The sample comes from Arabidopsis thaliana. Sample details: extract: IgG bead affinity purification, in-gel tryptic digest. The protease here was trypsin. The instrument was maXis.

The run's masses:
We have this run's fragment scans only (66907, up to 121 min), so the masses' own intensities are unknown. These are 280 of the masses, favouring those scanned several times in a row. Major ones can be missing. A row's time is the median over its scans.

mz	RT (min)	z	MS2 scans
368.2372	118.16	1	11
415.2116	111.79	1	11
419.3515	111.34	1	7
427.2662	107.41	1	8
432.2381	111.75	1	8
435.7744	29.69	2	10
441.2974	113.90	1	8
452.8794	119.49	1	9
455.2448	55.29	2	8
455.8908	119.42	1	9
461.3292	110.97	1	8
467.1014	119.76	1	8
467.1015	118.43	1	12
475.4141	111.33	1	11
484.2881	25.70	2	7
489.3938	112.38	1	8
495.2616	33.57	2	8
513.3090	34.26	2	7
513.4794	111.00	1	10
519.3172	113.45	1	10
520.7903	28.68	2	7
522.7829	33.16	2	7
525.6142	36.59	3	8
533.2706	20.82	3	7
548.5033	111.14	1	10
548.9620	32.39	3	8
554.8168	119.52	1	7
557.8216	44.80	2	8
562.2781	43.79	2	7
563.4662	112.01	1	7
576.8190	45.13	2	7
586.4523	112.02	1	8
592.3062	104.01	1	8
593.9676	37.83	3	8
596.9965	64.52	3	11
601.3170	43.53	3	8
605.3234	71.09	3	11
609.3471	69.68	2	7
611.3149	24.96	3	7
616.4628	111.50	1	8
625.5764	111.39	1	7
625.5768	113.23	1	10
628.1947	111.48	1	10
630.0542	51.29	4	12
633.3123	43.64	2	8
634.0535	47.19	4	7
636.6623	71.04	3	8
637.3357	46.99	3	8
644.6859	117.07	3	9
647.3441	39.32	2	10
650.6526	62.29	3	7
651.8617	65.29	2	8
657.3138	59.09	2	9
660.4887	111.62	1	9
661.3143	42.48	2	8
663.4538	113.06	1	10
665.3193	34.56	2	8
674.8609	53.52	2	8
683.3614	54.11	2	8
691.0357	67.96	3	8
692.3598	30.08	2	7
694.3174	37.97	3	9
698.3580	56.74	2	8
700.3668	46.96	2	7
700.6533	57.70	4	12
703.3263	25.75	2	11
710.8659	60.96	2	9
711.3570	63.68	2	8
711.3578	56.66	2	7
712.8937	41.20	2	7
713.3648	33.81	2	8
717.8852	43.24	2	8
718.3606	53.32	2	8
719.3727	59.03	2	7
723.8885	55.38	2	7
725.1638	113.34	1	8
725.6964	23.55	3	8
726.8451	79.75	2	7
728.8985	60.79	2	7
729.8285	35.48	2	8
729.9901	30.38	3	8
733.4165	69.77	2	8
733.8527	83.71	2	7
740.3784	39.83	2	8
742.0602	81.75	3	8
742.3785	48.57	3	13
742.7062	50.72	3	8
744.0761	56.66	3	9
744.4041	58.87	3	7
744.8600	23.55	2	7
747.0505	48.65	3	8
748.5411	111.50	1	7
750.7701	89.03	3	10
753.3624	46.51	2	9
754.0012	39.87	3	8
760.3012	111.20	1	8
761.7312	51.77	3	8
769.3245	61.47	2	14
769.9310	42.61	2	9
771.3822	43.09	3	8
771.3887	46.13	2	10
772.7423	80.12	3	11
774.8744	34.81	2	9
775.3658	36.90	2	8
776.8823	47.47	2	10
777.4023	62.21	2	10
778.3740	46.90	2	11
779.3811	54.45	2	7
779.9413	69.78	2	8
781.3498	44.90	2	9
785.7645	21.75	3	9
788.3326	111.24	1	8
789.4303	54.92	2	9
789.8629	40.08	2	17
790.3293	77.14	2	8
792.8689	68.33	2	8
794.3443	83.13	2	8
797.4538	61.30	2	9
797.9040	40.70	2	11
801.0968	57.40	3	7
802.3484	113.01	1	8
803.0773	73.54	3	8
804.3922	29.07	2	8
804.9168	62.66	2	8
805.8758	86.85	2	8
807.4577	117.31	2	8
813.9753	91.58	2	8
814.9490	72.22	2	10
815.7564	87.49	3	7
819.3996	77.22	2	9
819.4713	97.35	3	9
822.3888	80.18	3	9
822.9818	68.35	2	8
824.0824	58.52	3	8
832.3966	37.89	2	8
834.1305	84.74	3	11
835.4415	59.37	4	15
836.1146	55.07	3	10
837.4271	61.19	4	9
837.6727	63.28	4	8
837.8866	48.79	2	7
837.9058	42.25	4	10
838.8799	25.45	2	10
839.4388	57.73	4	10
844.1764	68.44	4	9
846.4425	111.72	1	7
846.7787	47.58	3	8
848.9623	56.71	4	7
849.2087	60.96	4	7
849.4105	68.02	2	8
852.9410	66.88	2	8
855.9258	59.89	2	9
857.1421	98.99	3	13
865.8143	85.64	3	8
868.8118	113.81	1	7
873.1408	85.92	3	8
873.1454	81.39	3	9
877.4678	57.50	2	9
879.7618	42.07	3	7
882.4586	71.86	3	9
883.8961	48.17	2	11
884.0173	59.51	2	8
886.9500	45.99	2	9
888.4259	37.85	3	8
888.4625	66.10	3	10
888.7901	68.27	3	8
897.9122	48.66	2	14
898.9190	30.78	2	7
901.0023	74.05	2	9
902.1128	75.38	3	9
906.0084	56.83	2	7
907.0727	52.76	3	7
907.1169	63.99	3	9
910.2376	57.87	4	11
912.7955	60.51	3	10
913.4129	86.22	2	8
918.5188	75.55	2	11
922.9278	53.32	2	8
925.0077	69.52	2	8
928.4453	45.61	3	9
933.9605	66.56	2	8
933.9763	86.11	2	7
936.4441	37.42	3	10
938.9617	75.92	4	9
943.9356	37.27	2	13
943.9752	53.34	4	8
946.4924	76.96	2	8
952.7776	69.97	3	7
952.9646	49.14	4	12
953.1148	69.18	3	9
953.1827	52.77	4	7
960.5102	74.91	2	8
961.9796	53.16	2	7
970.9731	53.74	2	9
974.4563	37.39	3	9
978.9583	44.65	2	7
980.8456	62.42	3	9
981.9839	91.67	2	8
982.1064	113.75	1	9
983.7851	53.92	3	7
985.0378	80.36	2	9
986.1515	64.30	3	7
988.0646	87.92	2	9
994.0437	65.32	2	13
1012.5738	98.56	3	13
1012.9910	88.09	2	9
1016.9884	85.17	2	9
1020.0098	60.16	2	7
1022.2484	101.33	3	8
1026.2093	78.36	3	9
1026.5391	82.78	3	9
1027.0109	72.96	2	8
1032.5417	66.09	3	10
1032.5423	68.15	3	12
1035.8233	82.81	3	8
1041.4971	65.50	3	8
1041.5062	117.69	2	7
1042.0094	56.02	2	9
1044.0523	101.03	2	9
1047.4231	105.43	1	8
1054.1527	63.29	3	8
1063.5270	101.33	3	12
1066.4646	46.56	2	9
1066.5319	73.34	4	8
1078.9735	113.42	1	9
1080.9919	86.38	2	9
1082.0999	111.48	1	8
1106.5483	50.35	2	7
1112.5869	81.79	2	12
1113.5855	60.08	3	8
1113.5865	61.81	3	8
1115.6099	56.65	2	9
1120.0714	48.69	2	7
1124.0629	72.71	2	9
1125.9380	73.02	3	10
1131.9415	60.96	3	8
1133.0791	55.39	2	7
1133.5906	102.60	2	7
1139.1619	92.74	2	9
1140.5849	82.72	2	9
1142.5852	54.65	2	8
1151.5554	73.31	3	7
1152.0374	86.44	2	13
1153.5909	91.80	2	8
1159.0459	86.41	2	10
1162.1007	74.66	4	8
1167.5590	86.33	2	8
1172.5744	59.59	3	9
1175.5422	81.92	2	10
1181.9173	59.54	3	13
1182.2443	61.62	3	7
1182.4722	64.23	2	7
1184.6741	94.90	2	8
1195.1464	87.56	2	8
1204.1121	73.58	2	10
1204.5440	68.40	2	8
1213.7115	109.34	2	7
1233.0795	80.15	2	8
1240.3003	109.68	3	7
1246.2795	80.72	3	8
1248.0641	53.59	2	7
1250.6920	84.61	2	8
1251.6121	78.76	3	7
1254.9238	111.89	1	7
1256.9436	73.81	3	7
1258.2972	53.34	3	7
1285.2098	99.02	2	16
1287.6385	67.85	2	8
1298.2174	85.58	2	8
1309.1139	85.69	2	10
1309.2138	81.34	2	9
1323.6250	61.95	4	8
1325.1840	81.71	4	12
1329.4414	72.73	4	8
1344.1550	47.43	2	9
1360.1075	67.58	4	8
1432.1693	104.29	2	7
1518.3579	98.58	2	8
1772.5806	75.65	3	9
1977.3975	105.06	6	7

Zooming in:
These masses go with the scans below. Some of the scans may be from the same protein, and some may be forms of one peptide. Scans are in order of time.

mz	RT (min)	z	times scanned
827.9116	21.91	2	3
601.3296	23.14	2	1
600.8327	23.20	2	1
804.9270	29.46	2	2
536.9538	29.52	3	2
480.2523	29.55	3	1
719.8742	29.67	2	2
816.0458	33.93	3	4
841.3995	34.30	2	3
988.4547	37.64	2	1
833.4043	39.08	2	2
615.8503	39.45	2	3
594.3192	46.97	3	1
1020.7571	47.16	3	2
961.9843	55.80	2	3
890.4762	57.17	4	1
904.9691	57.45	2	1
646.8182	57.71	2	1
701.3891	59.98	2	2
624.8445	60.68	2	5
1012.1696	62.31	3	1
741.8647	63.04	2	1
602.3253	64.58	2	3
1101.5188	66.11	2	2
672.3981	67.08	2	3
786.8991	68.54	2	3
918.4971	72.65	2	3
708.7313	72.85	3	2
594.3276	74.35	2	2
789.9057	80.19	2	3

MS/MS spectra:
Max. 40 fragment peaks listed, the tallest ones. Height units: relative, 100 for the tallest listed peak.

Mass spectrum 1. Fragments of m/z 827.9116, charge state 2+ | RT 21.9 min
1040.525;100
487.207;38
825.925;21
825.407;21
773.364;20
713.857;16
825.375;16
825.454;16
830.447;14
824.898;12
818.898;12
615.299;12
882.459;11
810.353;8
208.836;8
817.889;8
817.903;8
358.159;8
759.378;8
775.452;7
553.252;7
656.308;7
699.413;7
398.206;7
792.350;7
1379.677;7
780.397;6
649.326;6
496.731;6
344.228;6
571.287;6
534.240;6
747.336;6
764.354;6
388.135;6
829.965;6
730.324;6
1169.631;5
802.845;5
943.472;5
Peptide call: VEEEKPAVPAAEEEK, 0.99
Fragment matches:
  534.240 y4
  773.364 y7
  943.472 y9
  1040.525 y10
  649.326 y12^2+
  713.857 y13^2+
  358.159 b3
  487.207 b4
  615.299 b5
  882.459 b8
  1379.677 b13
  818.898 prec-18^2+
  388.135 int EEE

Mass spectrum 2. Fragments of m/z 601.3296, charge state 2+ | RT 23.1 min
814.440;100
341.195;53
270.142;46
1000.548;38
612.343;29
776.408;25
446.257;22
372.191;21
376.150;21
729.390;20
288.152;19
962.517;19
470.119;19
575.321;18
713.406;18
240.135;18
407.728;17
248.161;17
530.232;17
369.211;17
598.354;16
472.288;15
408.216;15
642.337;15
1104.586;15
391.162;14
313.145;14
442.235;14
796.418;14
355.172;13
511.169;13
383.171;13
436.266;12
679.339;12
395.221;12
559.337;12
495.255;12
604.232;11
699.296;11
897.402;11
Peptide call: SLSVTTASLHGK isolated at M+1, 0.90
Fragment matches:
  341.195 y3
  612.343 y6
  713.406 y7
  814.440 y8
  407.728 y8^2+
  1000.548 y10
  288.152 b3
  436.266 y4-18
  796.418 y8-18
  270.142 b3-18
  369.211 b4-18
  642.337 b7-18
  729.390 b8-18

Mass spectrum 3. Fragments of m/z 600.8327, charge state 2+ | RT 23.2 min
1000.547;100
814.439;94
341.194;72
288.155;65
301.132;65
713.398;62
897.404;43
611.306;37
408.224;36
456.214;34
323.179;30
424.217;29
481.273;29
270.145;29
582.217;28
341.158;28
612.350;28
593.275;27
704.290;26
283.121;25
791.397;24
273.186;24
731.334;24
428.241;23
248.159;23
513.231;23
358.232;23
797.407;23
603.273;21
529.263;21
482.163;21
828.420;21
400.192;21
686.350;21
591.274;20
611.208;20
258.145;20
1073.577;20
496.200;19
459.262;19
Peptide call: SLSVTTASLHGK, 0.99
Fragment matches:
  341.194 y3
  612.350 y6
  713.398 y7
  814.439 y8
  1000.547 y10
  288.155 b3
  270.145 b3-18

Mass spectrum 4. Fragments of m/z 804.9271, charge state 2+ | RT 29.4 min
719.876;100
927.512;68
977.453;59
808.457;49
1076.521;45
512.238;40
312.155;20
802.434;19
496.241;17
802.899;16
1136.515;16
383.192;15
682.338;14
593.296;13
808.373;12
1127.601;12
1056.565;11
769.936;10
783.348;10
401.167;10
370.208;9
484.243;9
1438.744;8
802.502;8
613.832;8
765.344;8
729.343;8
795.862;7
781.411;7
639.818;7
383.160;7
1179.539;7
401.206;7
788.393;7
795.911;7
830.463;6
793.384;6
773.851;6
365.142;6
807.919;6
Peptide call: AVPDVAEPPSKEELK, 0.90
Fragment matches:
  830.463 y7
  927.512 y8
  1056.565 y9
  1127.601 y10
  613.832 y11^2+
  1438.744 y13
  719.876 y13^2+
  383.192 b4
  682.338 b7
  795.911 prec-18^2+
  312.155 int VPD
  512.238 int PDVAE

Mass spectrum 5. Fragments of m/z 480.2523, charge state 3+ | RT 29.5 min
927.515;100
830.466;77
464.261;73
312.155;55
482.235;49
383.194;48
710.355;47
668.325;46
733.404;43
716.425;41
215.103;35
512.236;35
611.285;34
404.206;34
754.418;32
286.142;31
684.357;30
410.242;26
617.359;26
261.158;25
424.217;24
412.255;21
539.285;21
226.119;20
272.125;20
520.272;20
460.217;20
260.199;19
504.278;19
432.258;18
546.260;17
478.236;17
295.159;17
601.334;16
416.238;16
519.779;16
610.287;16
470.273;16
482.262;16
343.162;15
Relative to scan 4, the neutral mass is about 170.10 Da lighter. Shared peaks include scan 4's y7 and y8. Shifted by that mass: scan 4's b7 to 512.236 (b5 here).
Peptide call: PDVAEPPSKEELK, 0.99
Fragment matches:
  260.199 y2
  733.404 y6
  830.466 y7
  927.515 y8
  464.261 y8^2+
  312.155 b3
  383.194 b4
  512.236 b5
  519.779 y9-18^2+
  520.272 y9-17^2+
  286.142 int DVA
  410.242 int PPSK
  539.285 int PPSKE
  668.325 int PPSKEE
  684.357 int PSKEEL

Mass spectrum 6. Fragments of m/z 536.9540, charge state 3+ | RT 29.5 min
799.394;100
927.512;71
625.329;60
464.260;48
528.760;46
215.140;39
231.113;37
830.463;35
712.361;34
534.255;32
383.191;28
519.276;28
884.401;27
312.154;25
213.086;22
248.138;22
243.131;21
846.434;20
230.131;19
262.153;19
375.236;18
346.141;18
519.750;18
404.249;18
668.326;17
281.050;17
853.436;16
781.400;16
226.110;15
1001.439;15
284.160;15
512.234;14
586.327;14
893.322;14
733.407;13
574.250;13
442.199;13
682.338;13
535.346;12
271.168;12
Same neutral mass as scan 4, at another charge and at about the same time. Shared peaks include scan 4's b4, b7, y7 and y8.
Peptide call: AVPDVAEPPSKEELK, 0.90
Fragment matches:
  733.407 y6
  830.463 y7
  927.512 y8
  464.260 y8^2+
  383.191 b4
  682.338 b7
  312.154 int VPD
  512.234 int PDVAE
  668.326 int PPSKEE

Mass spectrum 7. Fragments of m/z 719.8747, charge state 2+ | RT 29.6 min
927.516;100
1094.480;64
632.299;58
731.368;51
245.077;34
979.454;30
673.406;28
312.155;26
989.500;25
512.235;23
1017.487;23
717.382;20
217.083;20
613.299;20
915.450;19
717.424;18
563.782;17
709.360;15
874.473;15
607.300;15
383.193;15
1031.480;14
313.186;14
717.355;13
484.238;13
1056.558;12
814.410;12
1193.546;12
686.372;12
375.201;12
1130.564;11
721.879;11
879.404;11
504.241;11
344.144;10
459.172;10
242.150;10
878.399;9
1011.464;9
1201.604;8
Same neutral mass as scan 5, at another charge and at about the same time. The peaks in common include that scan's b3, b4, b5 and y8.
Peptide call: PDVAEPPSKEELK, 0.65
Fragment matches:
  927.516 y8
  1056.558 y9
  312.155 b3
  383.193 b4
  512.235 b5
  484.238 a5
  313.186 int PSK

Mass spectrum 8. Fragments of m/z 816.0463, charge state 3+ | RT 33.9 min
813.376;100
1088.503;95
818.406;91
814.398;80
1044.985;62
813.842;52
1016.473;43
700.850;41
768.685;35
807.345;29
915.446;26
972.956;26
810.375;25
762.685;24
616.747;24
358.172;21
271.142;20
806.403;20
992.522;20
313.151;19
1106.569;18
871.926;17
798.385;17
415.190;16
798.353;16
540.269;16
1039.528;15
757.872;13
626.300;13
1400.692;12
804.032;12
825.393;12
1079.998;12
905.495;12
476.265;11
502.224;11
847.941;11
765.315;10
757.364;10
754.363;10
Peptide call: AAQSGSDSDLNPTYTIQAHAQDR, 0.99
Fragment matches:
  626.300 y5
  825.393 y7
  1039.528 y9
  1400.692 y12
  700.850 y12^2+
  757.872 y13^2+
  871.926 y15^2+
  915.446 y16^2+
  972.956 y17^2+
  1016.473 y18^2+
  1044.985 y19^2+
  1088.503 y20^2+
  768.685 y21^3+
  271.142 b3
  358.172 b4
  415.190 b5
  502.224 b6
  810.375 prec-17^3+
  313.151 int NPT

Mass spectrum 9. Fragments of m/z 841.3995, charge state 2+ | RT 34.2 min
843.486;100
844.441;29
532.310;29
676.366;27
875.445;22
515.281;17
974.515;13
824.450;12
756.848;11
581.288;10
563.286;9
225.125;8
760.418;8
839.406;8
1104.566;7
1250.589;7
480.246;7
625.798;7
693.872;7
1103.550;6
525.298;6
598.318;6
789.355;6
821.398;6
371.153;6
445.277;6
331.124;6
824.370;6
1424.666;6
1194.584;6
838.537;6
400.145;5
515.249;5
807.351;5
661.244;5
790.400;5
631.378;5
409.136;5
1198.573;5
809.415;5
Peptide call: AVSSSM[Oxidation]EVDEVSQGLK, 0.99
Fragment matches:
  445.277 y4
  532.310 y5
  631.378 y6
  760.418 y7
  875.445 y8
  974.515 y9
  1103.550 y10
  1250.589 y11
  625.798 y11^2+
  1424.666 y13
  807.351 b8
  515.281 y5-17
  515.249 b6-64
  789.355 b8-18
  409.136 int SSSM[Oxidation]

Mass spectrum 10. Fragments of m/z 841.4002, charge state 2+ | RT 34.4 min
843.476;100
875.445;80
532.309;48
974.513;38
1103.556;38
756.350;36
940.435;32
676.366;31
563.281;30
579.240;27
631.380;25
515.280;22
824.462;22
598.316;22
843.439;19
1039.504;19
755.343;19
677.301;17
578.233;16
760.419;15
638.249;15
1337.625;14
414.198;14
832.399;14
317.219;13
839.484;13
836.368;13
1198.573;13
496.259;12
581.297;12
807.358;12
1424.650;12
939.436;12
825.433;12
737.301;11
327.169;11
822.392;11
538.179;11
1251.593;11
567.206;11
The same precursor as scan 9 and at about the same time. Recurring here: scan 9's b8, y5, y6, y7, y8, y9, y10 and y13.
Peptide call: AVSSSM[Oxidation]EVDEVSQGLK, 0.99
Fragment matches:
  317.219 y3
  532.309 y5
  631.380 y6
  760.419 y7
  875.445 y8
  974.513 y9
  1103.556 y10
  1337.625 y12
  1424.650 y13
  756.350 y14^2+
  579.240 b6
  807.358 b8
  515.280 y5-17
  327.169 b4-18
  414.198 b5-18
  832.399 prec-18^2+

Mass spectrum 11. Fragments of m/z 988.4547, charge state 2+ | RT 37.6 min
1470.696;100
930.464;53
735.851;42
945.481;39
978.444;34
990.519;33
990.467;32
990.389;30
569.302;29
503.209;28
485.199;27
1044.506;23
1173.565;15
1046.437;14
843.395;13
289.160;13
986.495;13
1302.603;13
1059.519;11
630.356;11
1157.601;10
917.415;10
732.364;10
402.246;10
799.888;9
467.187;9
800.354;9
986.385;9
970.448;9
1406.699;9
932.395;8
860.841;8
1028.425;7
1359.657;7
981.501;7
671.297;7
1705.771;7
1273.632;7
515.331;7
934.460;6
Peptide call: AAQSGSDSDLNPTYTIQAH, 0.90
Fragment matches:
  569.302 y5
  732.364 y6
  930.464 y8
  1044.506 y9
  1157.601 y10
  1359.657 y12
  1705.771 y16
  917.415 y17^2+
  932.395 b10
  1046.437 b11
  485.199 b6-17
  1028.425 b11-18

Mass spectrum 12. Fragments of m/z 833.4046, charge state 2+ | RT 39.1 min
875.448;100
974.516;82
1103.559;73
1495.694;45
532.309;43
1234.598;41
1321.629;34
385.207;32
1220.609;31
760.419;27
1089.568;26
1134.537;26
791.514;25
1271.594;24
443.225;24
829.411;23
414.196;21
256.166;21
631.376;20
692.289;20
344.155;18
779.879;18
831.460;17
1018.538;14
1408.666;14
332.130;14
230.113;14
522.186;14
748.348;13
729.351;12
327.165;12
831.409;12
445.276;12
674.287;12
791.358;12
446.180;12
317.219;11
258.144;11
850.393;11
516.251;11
Relative to scan 9, the neutral mass is about 15.99 Da lighter. The peaks in common include scan 9's y4, y5, y6, y7, y8, y9 and y10. Moved by the same mass: that scan's b8 to 791.358, y11 to 1234.598, y13 to 1408.666.
Peptide call: AVSSSMEVDEVSQGLK, 0.99
Fragment matches:
  317.219 y3
  445.276 y4
  532.309 y5
  631.376 y6
  760.419 y7
  875.448 y8
  974.516 y9
  1103.559 y10
  1234.598 y11
  1321.629 y12
  1408.666 y13
  1495.694 y14
  748.348 y14^2+
  258.144 b3
  692.289 b7
  791.358 b8
  327.165 b4-18
  414.196 b5-18
  674.287 b7-18

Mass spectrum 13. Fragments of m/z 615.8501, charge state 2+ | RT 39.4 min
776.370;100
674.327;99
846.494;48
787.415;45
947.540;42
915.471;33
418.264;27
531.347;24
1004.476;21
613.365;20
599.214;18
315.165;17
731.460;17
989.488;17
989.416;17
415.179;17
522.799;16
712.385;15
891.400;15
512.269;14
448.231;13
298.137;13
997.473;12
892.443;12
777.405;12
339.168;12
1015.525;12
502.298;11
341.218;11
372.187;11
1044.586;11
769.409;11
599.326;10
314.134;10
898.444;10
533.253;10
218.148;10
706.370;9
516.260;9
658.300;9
Peptide call: VSPTDTVLTVAK, 0.99
Fragment matches:
  218.148 y2
  418.264 y4
  531.347 y5
  731.460 y7
  846.494 y8
  947.540 y9
  1044.586 y10
  522.799 y10^2+
  314.134 int PTD
  415.179 int PTDT

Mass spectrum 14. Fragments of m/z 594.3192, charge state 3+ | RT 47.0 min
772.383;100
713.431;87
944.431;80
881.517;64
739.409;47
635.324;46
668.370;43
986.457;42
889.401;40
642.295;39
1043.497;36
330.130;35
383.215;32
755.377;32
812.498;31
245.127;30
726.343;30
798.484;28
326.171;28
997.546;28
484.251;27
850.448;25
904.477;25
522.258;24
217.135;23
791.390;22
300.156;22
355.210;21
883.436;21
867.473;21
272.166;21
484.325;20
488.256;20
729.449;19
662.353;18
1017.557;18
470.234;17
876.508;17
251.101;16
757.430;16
Peptide call: VLLASDSDLQAAIEHAK, 0.90
Fragment matches:
  355.210 y3
  484.251 y4
  668.370 y6
  739.409 y7
  867.473 y8
  326.171 y6-17^2+
  850.448 y8-17

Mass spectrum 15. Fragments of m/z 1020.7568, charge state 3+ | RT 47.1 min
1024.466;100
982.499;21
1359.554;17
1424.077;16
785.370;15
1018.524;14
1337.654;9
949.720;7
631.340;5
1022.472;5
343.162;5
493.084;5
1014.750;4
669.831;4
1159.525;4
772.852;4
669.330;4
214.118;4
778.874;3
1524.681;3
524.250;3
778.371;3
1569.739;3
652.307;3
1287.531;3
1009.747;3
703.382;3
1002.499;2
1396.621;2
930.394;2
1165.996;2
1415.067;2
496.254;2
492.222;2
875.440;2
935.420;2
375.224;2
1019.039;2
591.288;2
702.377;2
Peptide call: NVEGSNEDEEEEIEEDGEEISEVDHAK, 0.60
Fragment matches:
  785.370 y7
  1165.996 y20^2+
  1287.531 y22^2+
  1359.554 y24^2+
  1424.077 y25^2+
  949.720 y25^3+
  214.118 b2
  343.162 b3
  1415.067 y25-18^2+
  1014.750 prec-18^3+

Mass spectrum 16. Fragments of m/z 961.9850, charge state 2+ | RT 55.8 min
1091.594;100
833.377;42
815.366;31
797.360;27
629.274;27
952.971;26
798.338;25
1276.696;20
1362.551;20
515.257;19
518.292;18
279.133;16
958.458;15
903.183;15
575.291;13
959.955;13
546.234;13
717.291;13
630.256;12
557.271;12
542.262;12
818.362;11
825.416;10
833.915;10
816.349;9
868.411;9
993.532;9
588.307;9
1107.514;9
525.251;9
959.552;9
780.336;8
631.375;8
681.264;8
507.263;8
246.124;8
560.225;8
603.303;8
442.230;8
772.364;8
Peptide call: SWGTNTSVPNTFIETLR, 0.90
Fragment matches:
  518.292 y4
  631.375 y5
  993.532 y8
  1276.696 y11
  546.234 b5
  833.377 b8
  629.274 b6-18
  630.256 b6-17
  815.366 b8-18
  816.349 b8-17
  246.124 a2
  952.971 prec-18^2+

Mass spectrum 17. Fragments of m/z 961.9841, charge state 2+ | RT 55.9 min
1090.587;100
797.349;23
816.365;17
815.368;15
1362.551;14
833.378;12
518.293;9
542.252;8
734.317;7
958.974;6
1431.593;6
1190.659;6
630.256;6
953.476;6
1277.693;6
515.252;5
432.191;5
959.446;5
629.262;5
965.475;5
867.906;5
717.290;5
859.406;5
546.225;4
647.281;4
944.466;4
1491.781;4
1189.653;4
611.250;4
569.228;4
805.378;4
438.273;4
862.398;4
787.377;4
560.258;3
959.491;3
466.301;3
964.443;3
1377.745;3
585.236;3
The same precursor as scan 16 and at about the same time. Recurring here: scan 16's b5, b8 and y4.
Peptide call: SWGTNTSVPNTFIETLR, 0.90
Fragment matches:
  518.293 y4
  1090.587 y9
  1189.653 y10
  1377.745 y12
  1491.781 y13
  432.191 b4
  546.225 b5
  647.281 b6
  734.317 b7
  833.378 b8
  629.262 b6-18
  630.256 b6-17
  717.290 b7-17
  815.368 b8-18
  816.365 b8-17
  805.378 a8
  953.476 prec-17^2+
  1190.659 y10 isotope

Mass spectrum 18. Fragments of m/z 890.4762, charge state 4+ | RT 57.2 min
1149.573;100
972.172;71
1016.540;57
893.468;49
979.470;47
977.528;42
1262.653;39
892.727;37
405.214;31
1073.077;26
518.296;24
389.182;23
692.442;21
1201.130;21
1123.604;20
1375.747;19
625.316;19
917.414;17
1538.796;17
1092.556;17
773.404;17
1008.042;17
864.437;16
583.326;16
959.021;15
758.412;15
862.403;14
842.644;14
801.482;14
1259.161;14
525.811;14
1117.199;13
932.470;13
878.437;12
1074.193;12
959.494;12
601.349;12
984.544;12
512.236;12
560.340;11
Peptide call: unknown
Some peaks fit a peptide that may have been co-isolated: LQYLLGIDDSTATTLR (2+), giving b3 405.214, b4 518.296, b7 801.482, y8 864.437, y9 979.470, y10 1092.556, y11 1149.573, y12 1262.653, y13 1375.747, y14 1538.796

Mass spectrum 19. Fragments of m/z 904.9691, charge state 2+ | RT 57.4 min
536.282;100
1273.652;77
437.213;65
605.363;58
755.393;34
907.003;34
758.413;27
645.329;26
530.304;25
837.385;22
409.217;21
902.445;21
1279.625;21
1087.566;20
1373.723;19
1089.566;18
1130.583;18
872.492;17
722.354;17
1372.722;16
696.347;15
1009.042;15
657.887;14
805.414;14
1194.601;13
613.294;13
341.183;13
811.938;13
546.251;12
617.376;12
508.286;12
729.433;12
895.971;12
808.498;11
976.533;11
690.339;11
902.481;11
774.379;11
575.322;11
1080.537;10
Peptide call: GELHVWDTLLDANVAR, 0.99
Fragment matches:
  530.304 y5
  645.329 y6
  758.413 y7
  1087.566 y10
  1273.652 y11
  1372.722 y12
  755.393 y13^2+
  811.938 y14^2+
  437.213 b4
  536.282 b5
  722.354 b6
  837.385 b7
  1279.625 b11
  409.217 a4
  508.286 a5
  895.971 prec-18^2+
  1373.723 y12 isotope

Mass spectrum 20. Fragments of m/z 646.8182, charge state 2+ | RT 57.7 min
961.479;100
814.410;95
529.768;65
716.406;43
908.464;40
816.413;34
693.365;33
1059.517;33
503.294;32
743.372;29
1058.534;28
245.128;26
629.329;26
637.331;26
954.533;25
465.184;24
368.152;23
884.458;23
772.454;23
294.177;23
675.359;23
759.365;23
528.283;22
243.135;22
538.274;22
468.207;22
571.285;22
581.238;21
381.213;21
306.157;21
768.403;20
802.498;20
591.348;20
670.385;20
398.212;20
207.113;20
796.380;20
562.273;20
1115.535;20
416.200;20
Peptide call: SFPFANTFSFK, 0.99
Fragment matches:
  381.213 y3
  528.283 y4
  629.329 y5
  743.372 y6
  814.410 y7
  961.479 y8
  1058.534 y9
  529.768 y9^2+
  207.113 a2

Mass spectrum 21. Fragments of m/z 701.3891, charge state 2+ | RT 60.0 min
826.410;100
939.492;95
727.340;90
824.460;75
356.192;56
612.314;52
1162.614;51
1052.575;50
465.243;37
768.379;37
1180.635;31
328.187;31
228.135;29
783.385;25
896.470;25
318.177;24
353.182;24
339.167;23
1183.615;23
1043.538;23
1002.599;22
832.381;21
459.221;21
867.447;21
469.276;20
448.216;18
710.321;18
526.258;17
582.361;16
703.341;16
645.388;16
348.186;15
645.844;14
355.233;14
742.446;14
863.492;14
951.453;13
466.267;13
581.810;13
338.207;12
Peptide call: AVDNPFLLAIGGSK, 0.60
Fragment matches:
  348.186 y4
  645.388 y7
  1002.599 y10

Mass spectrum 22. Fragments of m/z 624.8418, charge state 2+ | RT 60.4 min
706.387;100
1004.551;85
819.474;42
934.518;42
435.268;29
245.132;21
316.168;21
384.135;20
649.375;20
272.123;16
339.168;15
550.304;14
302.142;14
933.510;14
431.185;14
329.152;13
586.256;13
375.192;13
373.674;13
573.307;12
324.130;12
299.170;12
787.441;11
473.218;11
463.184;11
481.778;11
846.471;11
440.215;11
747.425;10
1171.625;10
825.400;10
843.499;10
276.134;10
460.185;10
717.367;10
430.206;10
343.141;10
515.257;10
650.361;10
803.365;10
Peptide call: MLANLGVDLFR, 0.99
Fragment matches:
  435.268 y3
  550.304 y4
  649.375 y5
  706.387 y6
  819.474 y7
  933.510 y8
  1004.551 y9
  245.132 b2
  316.168 b3
  430.206 b4
  272.123 int GVD
  299.170 int LAN

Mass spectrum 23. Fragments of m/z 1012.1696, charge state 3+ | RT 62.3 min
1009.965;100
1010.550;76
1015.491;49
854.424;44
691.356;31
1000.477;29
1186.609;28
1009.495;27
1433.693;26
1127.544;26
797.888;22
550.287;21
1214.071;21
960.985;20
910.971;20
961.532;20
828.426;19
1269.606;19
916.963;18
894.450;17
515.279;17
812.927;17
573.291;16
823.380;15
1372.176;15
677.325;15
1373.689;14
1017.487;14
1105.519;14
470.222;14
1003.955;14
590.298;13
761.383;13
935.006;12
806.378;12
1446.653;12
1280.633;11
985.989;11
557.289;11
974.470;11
Peptide call: EVQAVAWNHYAPEVLLSGSFDQTVVM[Oxidation]K, 0.60
Fragment matches:
  1127.544 y10
  1269.606 b11
  797.888 b14^2+
  854.424 b15^2+
  910.971 b16^2+
  1017.487 b9-18

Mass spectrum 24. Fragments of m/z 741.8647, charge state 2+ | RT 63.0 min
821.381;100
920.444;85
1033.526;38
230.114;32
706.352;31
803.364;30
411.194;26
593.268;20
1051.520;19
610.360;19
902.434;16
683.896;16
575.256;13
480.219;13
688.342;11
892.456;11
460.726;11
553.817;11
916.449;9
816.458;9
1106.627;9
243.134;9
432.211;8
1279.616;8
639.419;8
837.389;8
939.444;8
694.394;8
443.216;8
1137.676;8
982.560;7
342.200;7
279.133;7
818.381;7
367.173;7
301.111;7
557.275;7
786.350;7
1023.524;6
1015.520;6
Compared with scan 19, the neutral mass is about 326.21 Da lighter. The peaks in common include that scan's b7 and b11. Moved by the same mass: scan 19's y7 to 432.211 (y4 here).
Peptide call: GELHVWDTLLDAN, 0.65
Fragment matches:
  432.211 y4
  837.389 b7
  1051.520 b9
  1279.616 b11
  301.111 y3-18
  920.444 b8-18
  460.726 b8-18^2+
  1033.526 b9-18
  1023.524 a9
  342.200 int LLD

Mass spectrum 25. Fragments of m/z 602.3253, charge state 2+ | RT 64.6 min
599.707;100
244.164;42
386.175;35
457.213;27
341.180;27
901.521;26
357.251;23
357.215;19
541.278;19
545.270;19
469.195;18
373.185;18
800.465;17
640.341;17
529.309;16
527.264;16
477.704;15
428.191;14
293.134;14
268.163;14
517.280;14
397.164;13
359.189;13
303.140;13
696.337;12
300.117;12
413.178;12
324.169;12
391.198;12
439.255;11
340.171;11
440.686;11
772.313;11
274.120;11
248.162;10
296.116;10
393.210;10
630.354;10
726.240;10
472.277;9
Peptide call: [Acetyl]-M[Oxidation]ITAVSWIPK, 0.99
Fragment matches:
  244.164 y2
  357.251 y3
  630.354 y5
  800.465 y7
  901.521 y8
  303.140 b2
  386.175 b3-18
  457.213 b4-18
  373.185 int VSW

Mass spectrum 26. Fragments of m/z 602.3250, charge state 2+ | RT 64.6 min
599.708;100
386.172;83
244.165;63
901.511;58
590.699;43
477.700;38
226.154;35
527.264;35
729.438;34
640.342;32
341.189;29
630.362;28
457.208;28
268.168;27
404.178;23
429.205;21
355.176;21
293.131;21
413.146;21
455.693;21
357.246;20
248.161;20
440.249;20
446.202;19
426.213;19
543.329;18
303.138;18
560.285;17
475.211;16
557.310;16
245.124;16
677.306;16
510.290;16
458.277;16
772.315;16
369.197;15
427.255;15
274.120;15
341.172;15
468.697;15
The same precursor as scan 25 and at about the same time. Shared peaks include scan 25's b2, y2, y3, y5 and y8.
Peptide call: [Acetyl]-M[Oxidation]ITAVSWIPK, 0.99
Fragment matches:
  244.165 y2
  357.246 y3
  543.329 y4
  630.362 y5
  729.438 y6
  901.511 y8
  303.138 b2
  404.178 b3
  226.154 y2-18
  386.172 b3-18
  457.208 b4-18
  510.290 b5-64

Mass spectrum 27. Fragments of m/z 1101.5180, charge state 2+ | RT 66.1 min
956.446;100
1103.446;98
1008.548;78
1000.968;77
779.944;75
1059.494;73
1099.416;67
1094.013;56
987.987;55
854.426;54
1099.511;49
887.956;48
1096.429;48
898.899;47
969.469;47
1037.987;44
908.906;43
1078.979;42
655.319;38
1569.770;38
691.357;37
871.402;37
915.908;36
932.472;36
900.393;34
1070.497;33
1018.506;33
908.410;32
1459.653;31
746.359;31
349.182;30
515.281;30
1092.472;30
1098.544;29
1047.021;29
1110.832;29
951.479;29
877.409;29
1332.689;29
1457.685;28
Peptide call: LLEGDDLDQAYDSISAFSSR, 0.90
Fragment matches:
  349.182 y3
  854.426 y8
  969.469 y9
  871.402 b8
  1070.497 b10

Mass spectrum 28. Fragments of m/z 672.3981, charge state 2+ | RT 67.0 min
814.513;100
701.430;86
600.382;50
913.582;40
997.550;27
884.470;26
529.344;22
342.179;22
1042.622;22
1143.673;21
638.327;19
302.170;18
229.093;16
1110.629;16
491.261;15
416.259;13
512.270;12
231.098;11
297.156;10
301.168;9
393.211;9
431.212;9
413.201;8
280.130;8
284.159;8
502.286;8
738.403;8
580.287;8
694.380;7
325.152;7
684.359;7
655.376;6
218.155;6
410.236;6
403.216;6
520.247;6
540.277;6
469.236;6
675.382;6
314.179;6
Peptide call: SLTEVITAIIQR, 0.99
Fragment matches:
  416.259 y3
  529.344 y4
  600.382 y5
  701.430 y6
  814.513 y7
  913.582 y8
  1042.622 y9
  1143.673 y10
  302.170 b3
  431.212 b4
  284.159 b3-18
  413.201 b4-18
  512.270 b5-18
  403.216 a4
  231.098 int TE

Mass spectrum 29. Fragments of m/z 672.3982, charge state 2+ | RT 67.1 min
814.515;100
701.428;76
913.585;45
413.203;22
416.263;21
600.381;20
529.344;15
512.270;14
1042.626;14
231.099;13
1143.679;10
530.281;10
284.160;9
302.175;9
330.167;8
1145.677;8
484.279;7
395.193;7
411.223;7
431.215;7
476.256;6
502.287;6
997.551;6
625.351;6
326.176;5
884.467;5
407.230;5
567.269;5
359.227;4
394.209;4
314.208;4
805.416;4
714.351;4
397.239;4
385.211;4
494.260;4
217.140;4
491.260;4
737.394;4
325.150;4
The same precursor as scan 28 and at about the same time. Shared peaks include that scan's y3, y4, y5, y6, y7, y8, y9 and y10.
Peptide call: SLTEVITAIIQR, 0.99
Fragment matches:
  416.263 y3
  529.344 y4
  600.381 y5
  701.428 y6
  814.515 y7
  913.585 y8
  1042.626 y9
  1143.679 y10
  302.175 b3
  431.215 b4
  530.281 b5
  284.160 b3-18
  413.203 b4-18
  512.270 b5-18
  625.351 b6-18
  502.287 a5
  231.099 int TE
  314.208 int VIT
  330.167 int TEV

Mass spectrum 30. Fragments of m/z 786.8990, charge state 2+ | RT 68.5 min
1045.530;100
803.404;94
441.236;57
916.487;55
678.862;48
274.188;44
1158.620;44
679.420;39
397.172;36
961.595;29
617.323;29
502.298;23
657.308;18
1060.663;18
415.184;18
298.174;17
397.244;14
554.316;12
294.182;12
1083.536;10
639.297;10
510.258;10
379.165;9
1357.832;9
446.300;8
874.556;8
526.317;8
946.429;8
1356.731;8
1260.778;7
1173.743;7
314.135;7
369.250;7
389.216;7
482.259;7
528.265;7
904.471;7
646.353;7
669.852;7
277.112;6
Peptide call: DTPTIEIWDLDVR, 0.99
Fragment matches:
  274.188 y2
  389.216 y3
  502.298 y4
  617.323 y5
  803.404 y6
  916.487 y7
  1045.530 y8
  1158.620 y9
  678.862 y11^2+
  314.135 b3
  415.184 b4
  528.265 b5
  657.308 b6
  669.852 y11-18^2+
  397.172 b4-18
  510.258 b5-18
  639.297 b6-18
  441.236 int PTIE
  554.316 int PTIEI

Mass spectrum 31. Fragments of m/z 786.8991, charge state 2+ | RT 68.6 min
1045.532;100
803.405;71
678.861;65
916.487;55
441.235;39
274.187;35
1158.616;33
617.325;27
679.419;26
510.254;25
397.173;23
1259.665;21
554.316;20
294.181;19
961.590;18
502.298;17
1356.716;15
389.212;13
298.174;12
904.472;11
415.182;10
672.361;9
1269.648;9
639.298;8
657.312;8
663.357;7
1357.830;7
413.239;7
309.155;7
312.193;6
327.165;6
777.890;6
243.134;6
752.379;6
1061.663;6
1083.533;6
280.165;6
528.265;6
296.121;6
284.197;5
Same precursor as scan 30 and at about the same time. Recurring here: scan 30's y3, y4, y5, y6, y7, y8, y9 and y11^2+.
Peptide call: DTPTIEIWDLDVR, 0.99
Fragment matches:
  274.187 y2
  389.212 y3
  502.298 y4
  617.325 y5
  803.405 y6
  916.487 y7
  1045.532 y8
  1158.616 y9
  1259.665 y10
  1356.716 y11
  678.861 y11^2+
  415.182 b4
  528.265 b5
  657.312 b6
  296.121 b3-18
  397.173 b4-18
  510.254 b5-18
  639.298 b6-18
  752.379 b7-18
  777.890 prec-18^2+
  243.134 int IE
  294.181 int PTI-18
  312.193 int PTI
  413.239 int TPTI
  441.235 int PTIE
  554.316 int PTIEI

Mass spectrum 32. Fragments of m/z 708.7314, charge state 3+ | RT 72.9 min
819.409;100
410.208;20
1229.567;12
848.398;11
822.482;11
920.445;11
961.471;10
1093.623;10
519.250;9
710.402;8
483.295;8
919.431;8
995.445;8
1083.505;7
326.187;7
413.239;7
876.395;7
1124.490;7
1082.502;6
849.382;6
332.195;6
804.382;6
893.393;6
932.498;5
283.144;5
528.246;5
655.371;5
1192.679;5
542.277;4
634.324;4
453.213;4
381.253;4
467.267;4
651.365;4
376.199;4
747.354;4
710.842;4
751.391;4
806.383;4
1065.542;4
Peptide call: AQLGLPELTLGVIPGFGGTQR, 0.90
Fragment matches:
  819.409 y8
  410.208 y8^2+
  932.498 y9
  483.295 b5
  822.482 b8
  1093.623 b11
  1192.679 b12
Apparently also in the isolation window: LAFYAFEFMFK (2+), giving b3 332.195, y6 848.398, y7 919.431, y8 1082.502, y9 1229.567

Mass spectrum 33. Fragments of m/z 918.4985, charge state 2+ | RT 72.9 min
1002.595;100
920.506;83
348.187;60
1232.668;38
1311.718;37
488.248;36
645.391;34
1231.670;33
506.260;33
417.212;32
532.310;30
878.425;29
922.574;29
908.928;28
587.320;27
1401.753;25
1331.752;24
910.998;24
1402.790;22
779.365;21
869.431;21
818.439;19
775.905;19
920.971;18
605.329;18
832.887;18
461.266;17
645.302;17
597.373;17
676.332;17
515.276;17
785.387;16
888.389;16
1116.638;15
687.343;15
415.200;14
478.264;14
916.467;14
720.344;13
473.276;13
Peptide call: SISFAVDNPFLLAIGGSK, 0.99
Fragment matches:
  348.187 y4
  461.266 y5
  532.310 y6
  645.391 y7
  1002.595 y10
  1116.638 y11
  1231.670 y12
  818.439 y16^2+
  506.260 b5
  605.329 b6
  515.276 y6-17
  417.212 b4-18
  488.248 b5-18
  587.320 b6-18
  478.264 a5
  1232.668 y12 isotope

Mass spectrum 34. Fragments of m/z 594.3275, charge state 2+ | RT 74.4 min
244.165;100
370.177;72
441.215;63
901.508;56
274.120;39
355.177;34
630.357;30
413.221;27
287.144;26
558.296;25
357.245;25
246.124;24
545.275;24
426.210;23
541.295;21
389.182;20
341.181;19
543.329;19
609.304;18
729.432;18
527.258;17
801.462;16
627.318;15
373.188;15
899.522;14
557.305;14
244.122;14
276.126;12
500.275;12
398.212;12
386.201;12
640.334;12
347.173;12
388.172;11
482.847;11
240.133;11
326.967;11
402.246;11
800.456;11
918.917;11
Relative to scan 26, the neutral mass is about 16.00 Da lighter. Recurring here: that scan's y2, y3, y4, y5, y6 and y8. Moved by the same mass: scan 26's b2 to 287.144.
Peptide call: [Acetyl]-MITAVSWIPK, 0.99
Fragment matches:
  244.165 y2
  357.245 y3
  543.329 y4
  630.357 y5
  729.432 y6
  800.456 y7
  901.508 y8
  287.144 b2
  558.296 b5
  370.177 b3-18
  441.215 b4-18
  627.318 b6-18
  246.124 int SW-28
  274.120 int SW
  355.177 int VSW-18
  373.188 int VSW

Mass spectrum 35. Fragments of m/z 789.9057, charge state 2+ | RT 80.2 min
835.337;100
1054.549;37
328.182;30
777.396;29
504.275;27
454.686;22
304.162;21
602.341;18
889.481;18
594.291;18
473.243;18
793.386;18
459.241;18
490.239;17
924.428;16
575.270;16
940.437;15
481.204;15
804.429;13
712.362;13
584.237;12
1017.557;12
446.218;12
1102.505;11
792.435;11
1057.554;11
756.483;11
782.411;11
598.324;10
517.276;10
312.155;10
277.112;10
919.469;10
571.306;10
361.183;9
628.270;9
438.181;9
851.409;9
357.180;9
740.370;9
Peptide call: no confident match

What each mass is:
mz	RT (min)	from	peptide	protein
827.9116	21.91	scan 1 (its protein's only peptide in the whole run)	VEEEKPAVPAAEEEK	PATL1 (rests on one peptide)
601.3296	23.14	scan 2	SLSVTTASLHGK isolated at M+1	CBSCBSPB1
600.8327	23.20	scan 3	SLSVTTASLHGK	CBSCBSPB1
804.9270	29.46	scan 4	AVPDVAEPPSKEELK	Uncharacterized protein AT4g18900 (O49405)
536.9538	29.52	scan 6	AVPDVAEPPSKEELK	Uncharacterized protein AT4g18900 (O49405)
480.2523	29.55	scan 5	PDVAEPPSKEELK	Uncharacterized protein AT4g18900 (O49405)
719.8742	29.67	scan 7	PDVAEPPSKEELK (uncertain)	Uncharacterized protein AT4g18900 (O49405), if the peptide is right
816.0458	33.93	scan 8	AAQSGSDSDLNPTYTIQAHAQDR	Uncharacterized protein AT4g18900 (O49405)
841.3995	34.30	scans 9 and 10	AVSSSM[Oxidation]EVDEVSQGLK	Uncharacterized protein AT4g18900 (O49405)
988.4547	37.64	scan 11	AAQSGSDSDLNPTYTIQAH	Uncharacterized protein AT4g18900 (O49405)
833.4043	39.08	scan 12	AVSSSMEVDEVSQGLK	Uncharacterized protein AT4g18900 (O49405)
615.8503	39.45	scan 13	VSPTDTVLTVAK	CBSCBSPB1
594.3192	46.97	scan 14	VLLASDSDLQAAIEHAK	CBSCBSPB1
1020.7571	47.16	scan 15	NVEGSNEDEEEEIEEDGEEISEVDHAK (uncertain)	Uncharacterized protein AT4g18900 (O49405), if the peptide is right
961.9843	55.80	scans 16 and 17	SWGTNTSVPNTFIETLR	CBSCBSPB1
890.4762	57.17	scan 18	unknown	-
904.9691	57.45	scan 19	GELHVWDTLLDANVAR	Uncharacterized protein AT4g18900 (O49405)
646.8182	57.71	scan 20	SFPFANTFSFK	CBSCBSPB1
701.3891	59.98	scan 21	AVDNPFLLAIGGSK (uncertain)	Uncharacterized protein AT4g18900 (O49405), if the peptide is right
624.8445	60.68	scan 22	MLANLGVDLFR	AIM1
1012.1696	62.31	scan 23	EVQAVAWNHYAPEVLLSGSFDQTVVM[Oxidation]K (uncertain)	Uncharacterized protein AT4g18900 (O49405), if the peptide is right
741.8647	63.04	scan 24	GELHVWDTLLDAN (uncertain)	Uncharacterized protein AT4g18900 (O49405), if the peptide is right
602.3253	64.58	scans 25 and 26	[Acetyl]-M[Oxidation]ITAVSWIPK	Uncharacterized protein AT4g18900 (O49405)
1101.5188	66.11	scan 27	LLEGDDLDQAYDSISAFSSR	AUG3
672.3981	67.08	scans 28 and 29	SLTEVITAIIQR	CBSCBSPB1
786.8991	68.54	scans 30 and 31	DTPTIEIWDLDVR	Uncharacterized protein AT4g18900 (O49405)
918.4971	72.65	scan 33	SISFAVDNPFLLAIGGSK	Uncharacterized protein AT4g18900 (O49405)
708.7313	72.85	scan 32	AQLGLPELTLGVIPGFGGTQR	AIM1
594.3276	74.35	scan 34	[Acetyl]-MITAVSWIPK	Uncharacterized protein AT4g18900 (O49405)
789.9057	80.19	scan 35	unknown	-

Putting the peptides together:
- Scans 2, 3, 13, 14, 16, 17, 20, 28 and 29: 6 peptides of CBS domain-containing protein CBSCBSPB1 (CBSCBSPB1, Q9FMV3). These scans cover residues 10-21, 198-214, 235-246, 398-408, 425-436 and 459-475 of its 543 residues.
- Scans 4, 5, 6, 8, 9, 10, 11, 12, 19, 25, 26, 30, 31, 33 and 34: 9 peptides of Uncharacterized protein AT4g18900 (At4g18900, O49405). These scans cover residues 431-440, 445-459, 510-525, 670-682, 884-906 and 924-957 of its 964 residues. Scans 7, 15, 21, 23 and 24 may belong here too.
- Scans 22 and 32: 2 peptides of Peroxisomal fatty acid beta-oxidation multifunctional protein AIM1 (AIM1, Q9ZPI6). These scans cover residues 130-150 and 508-518 of its 721 residues.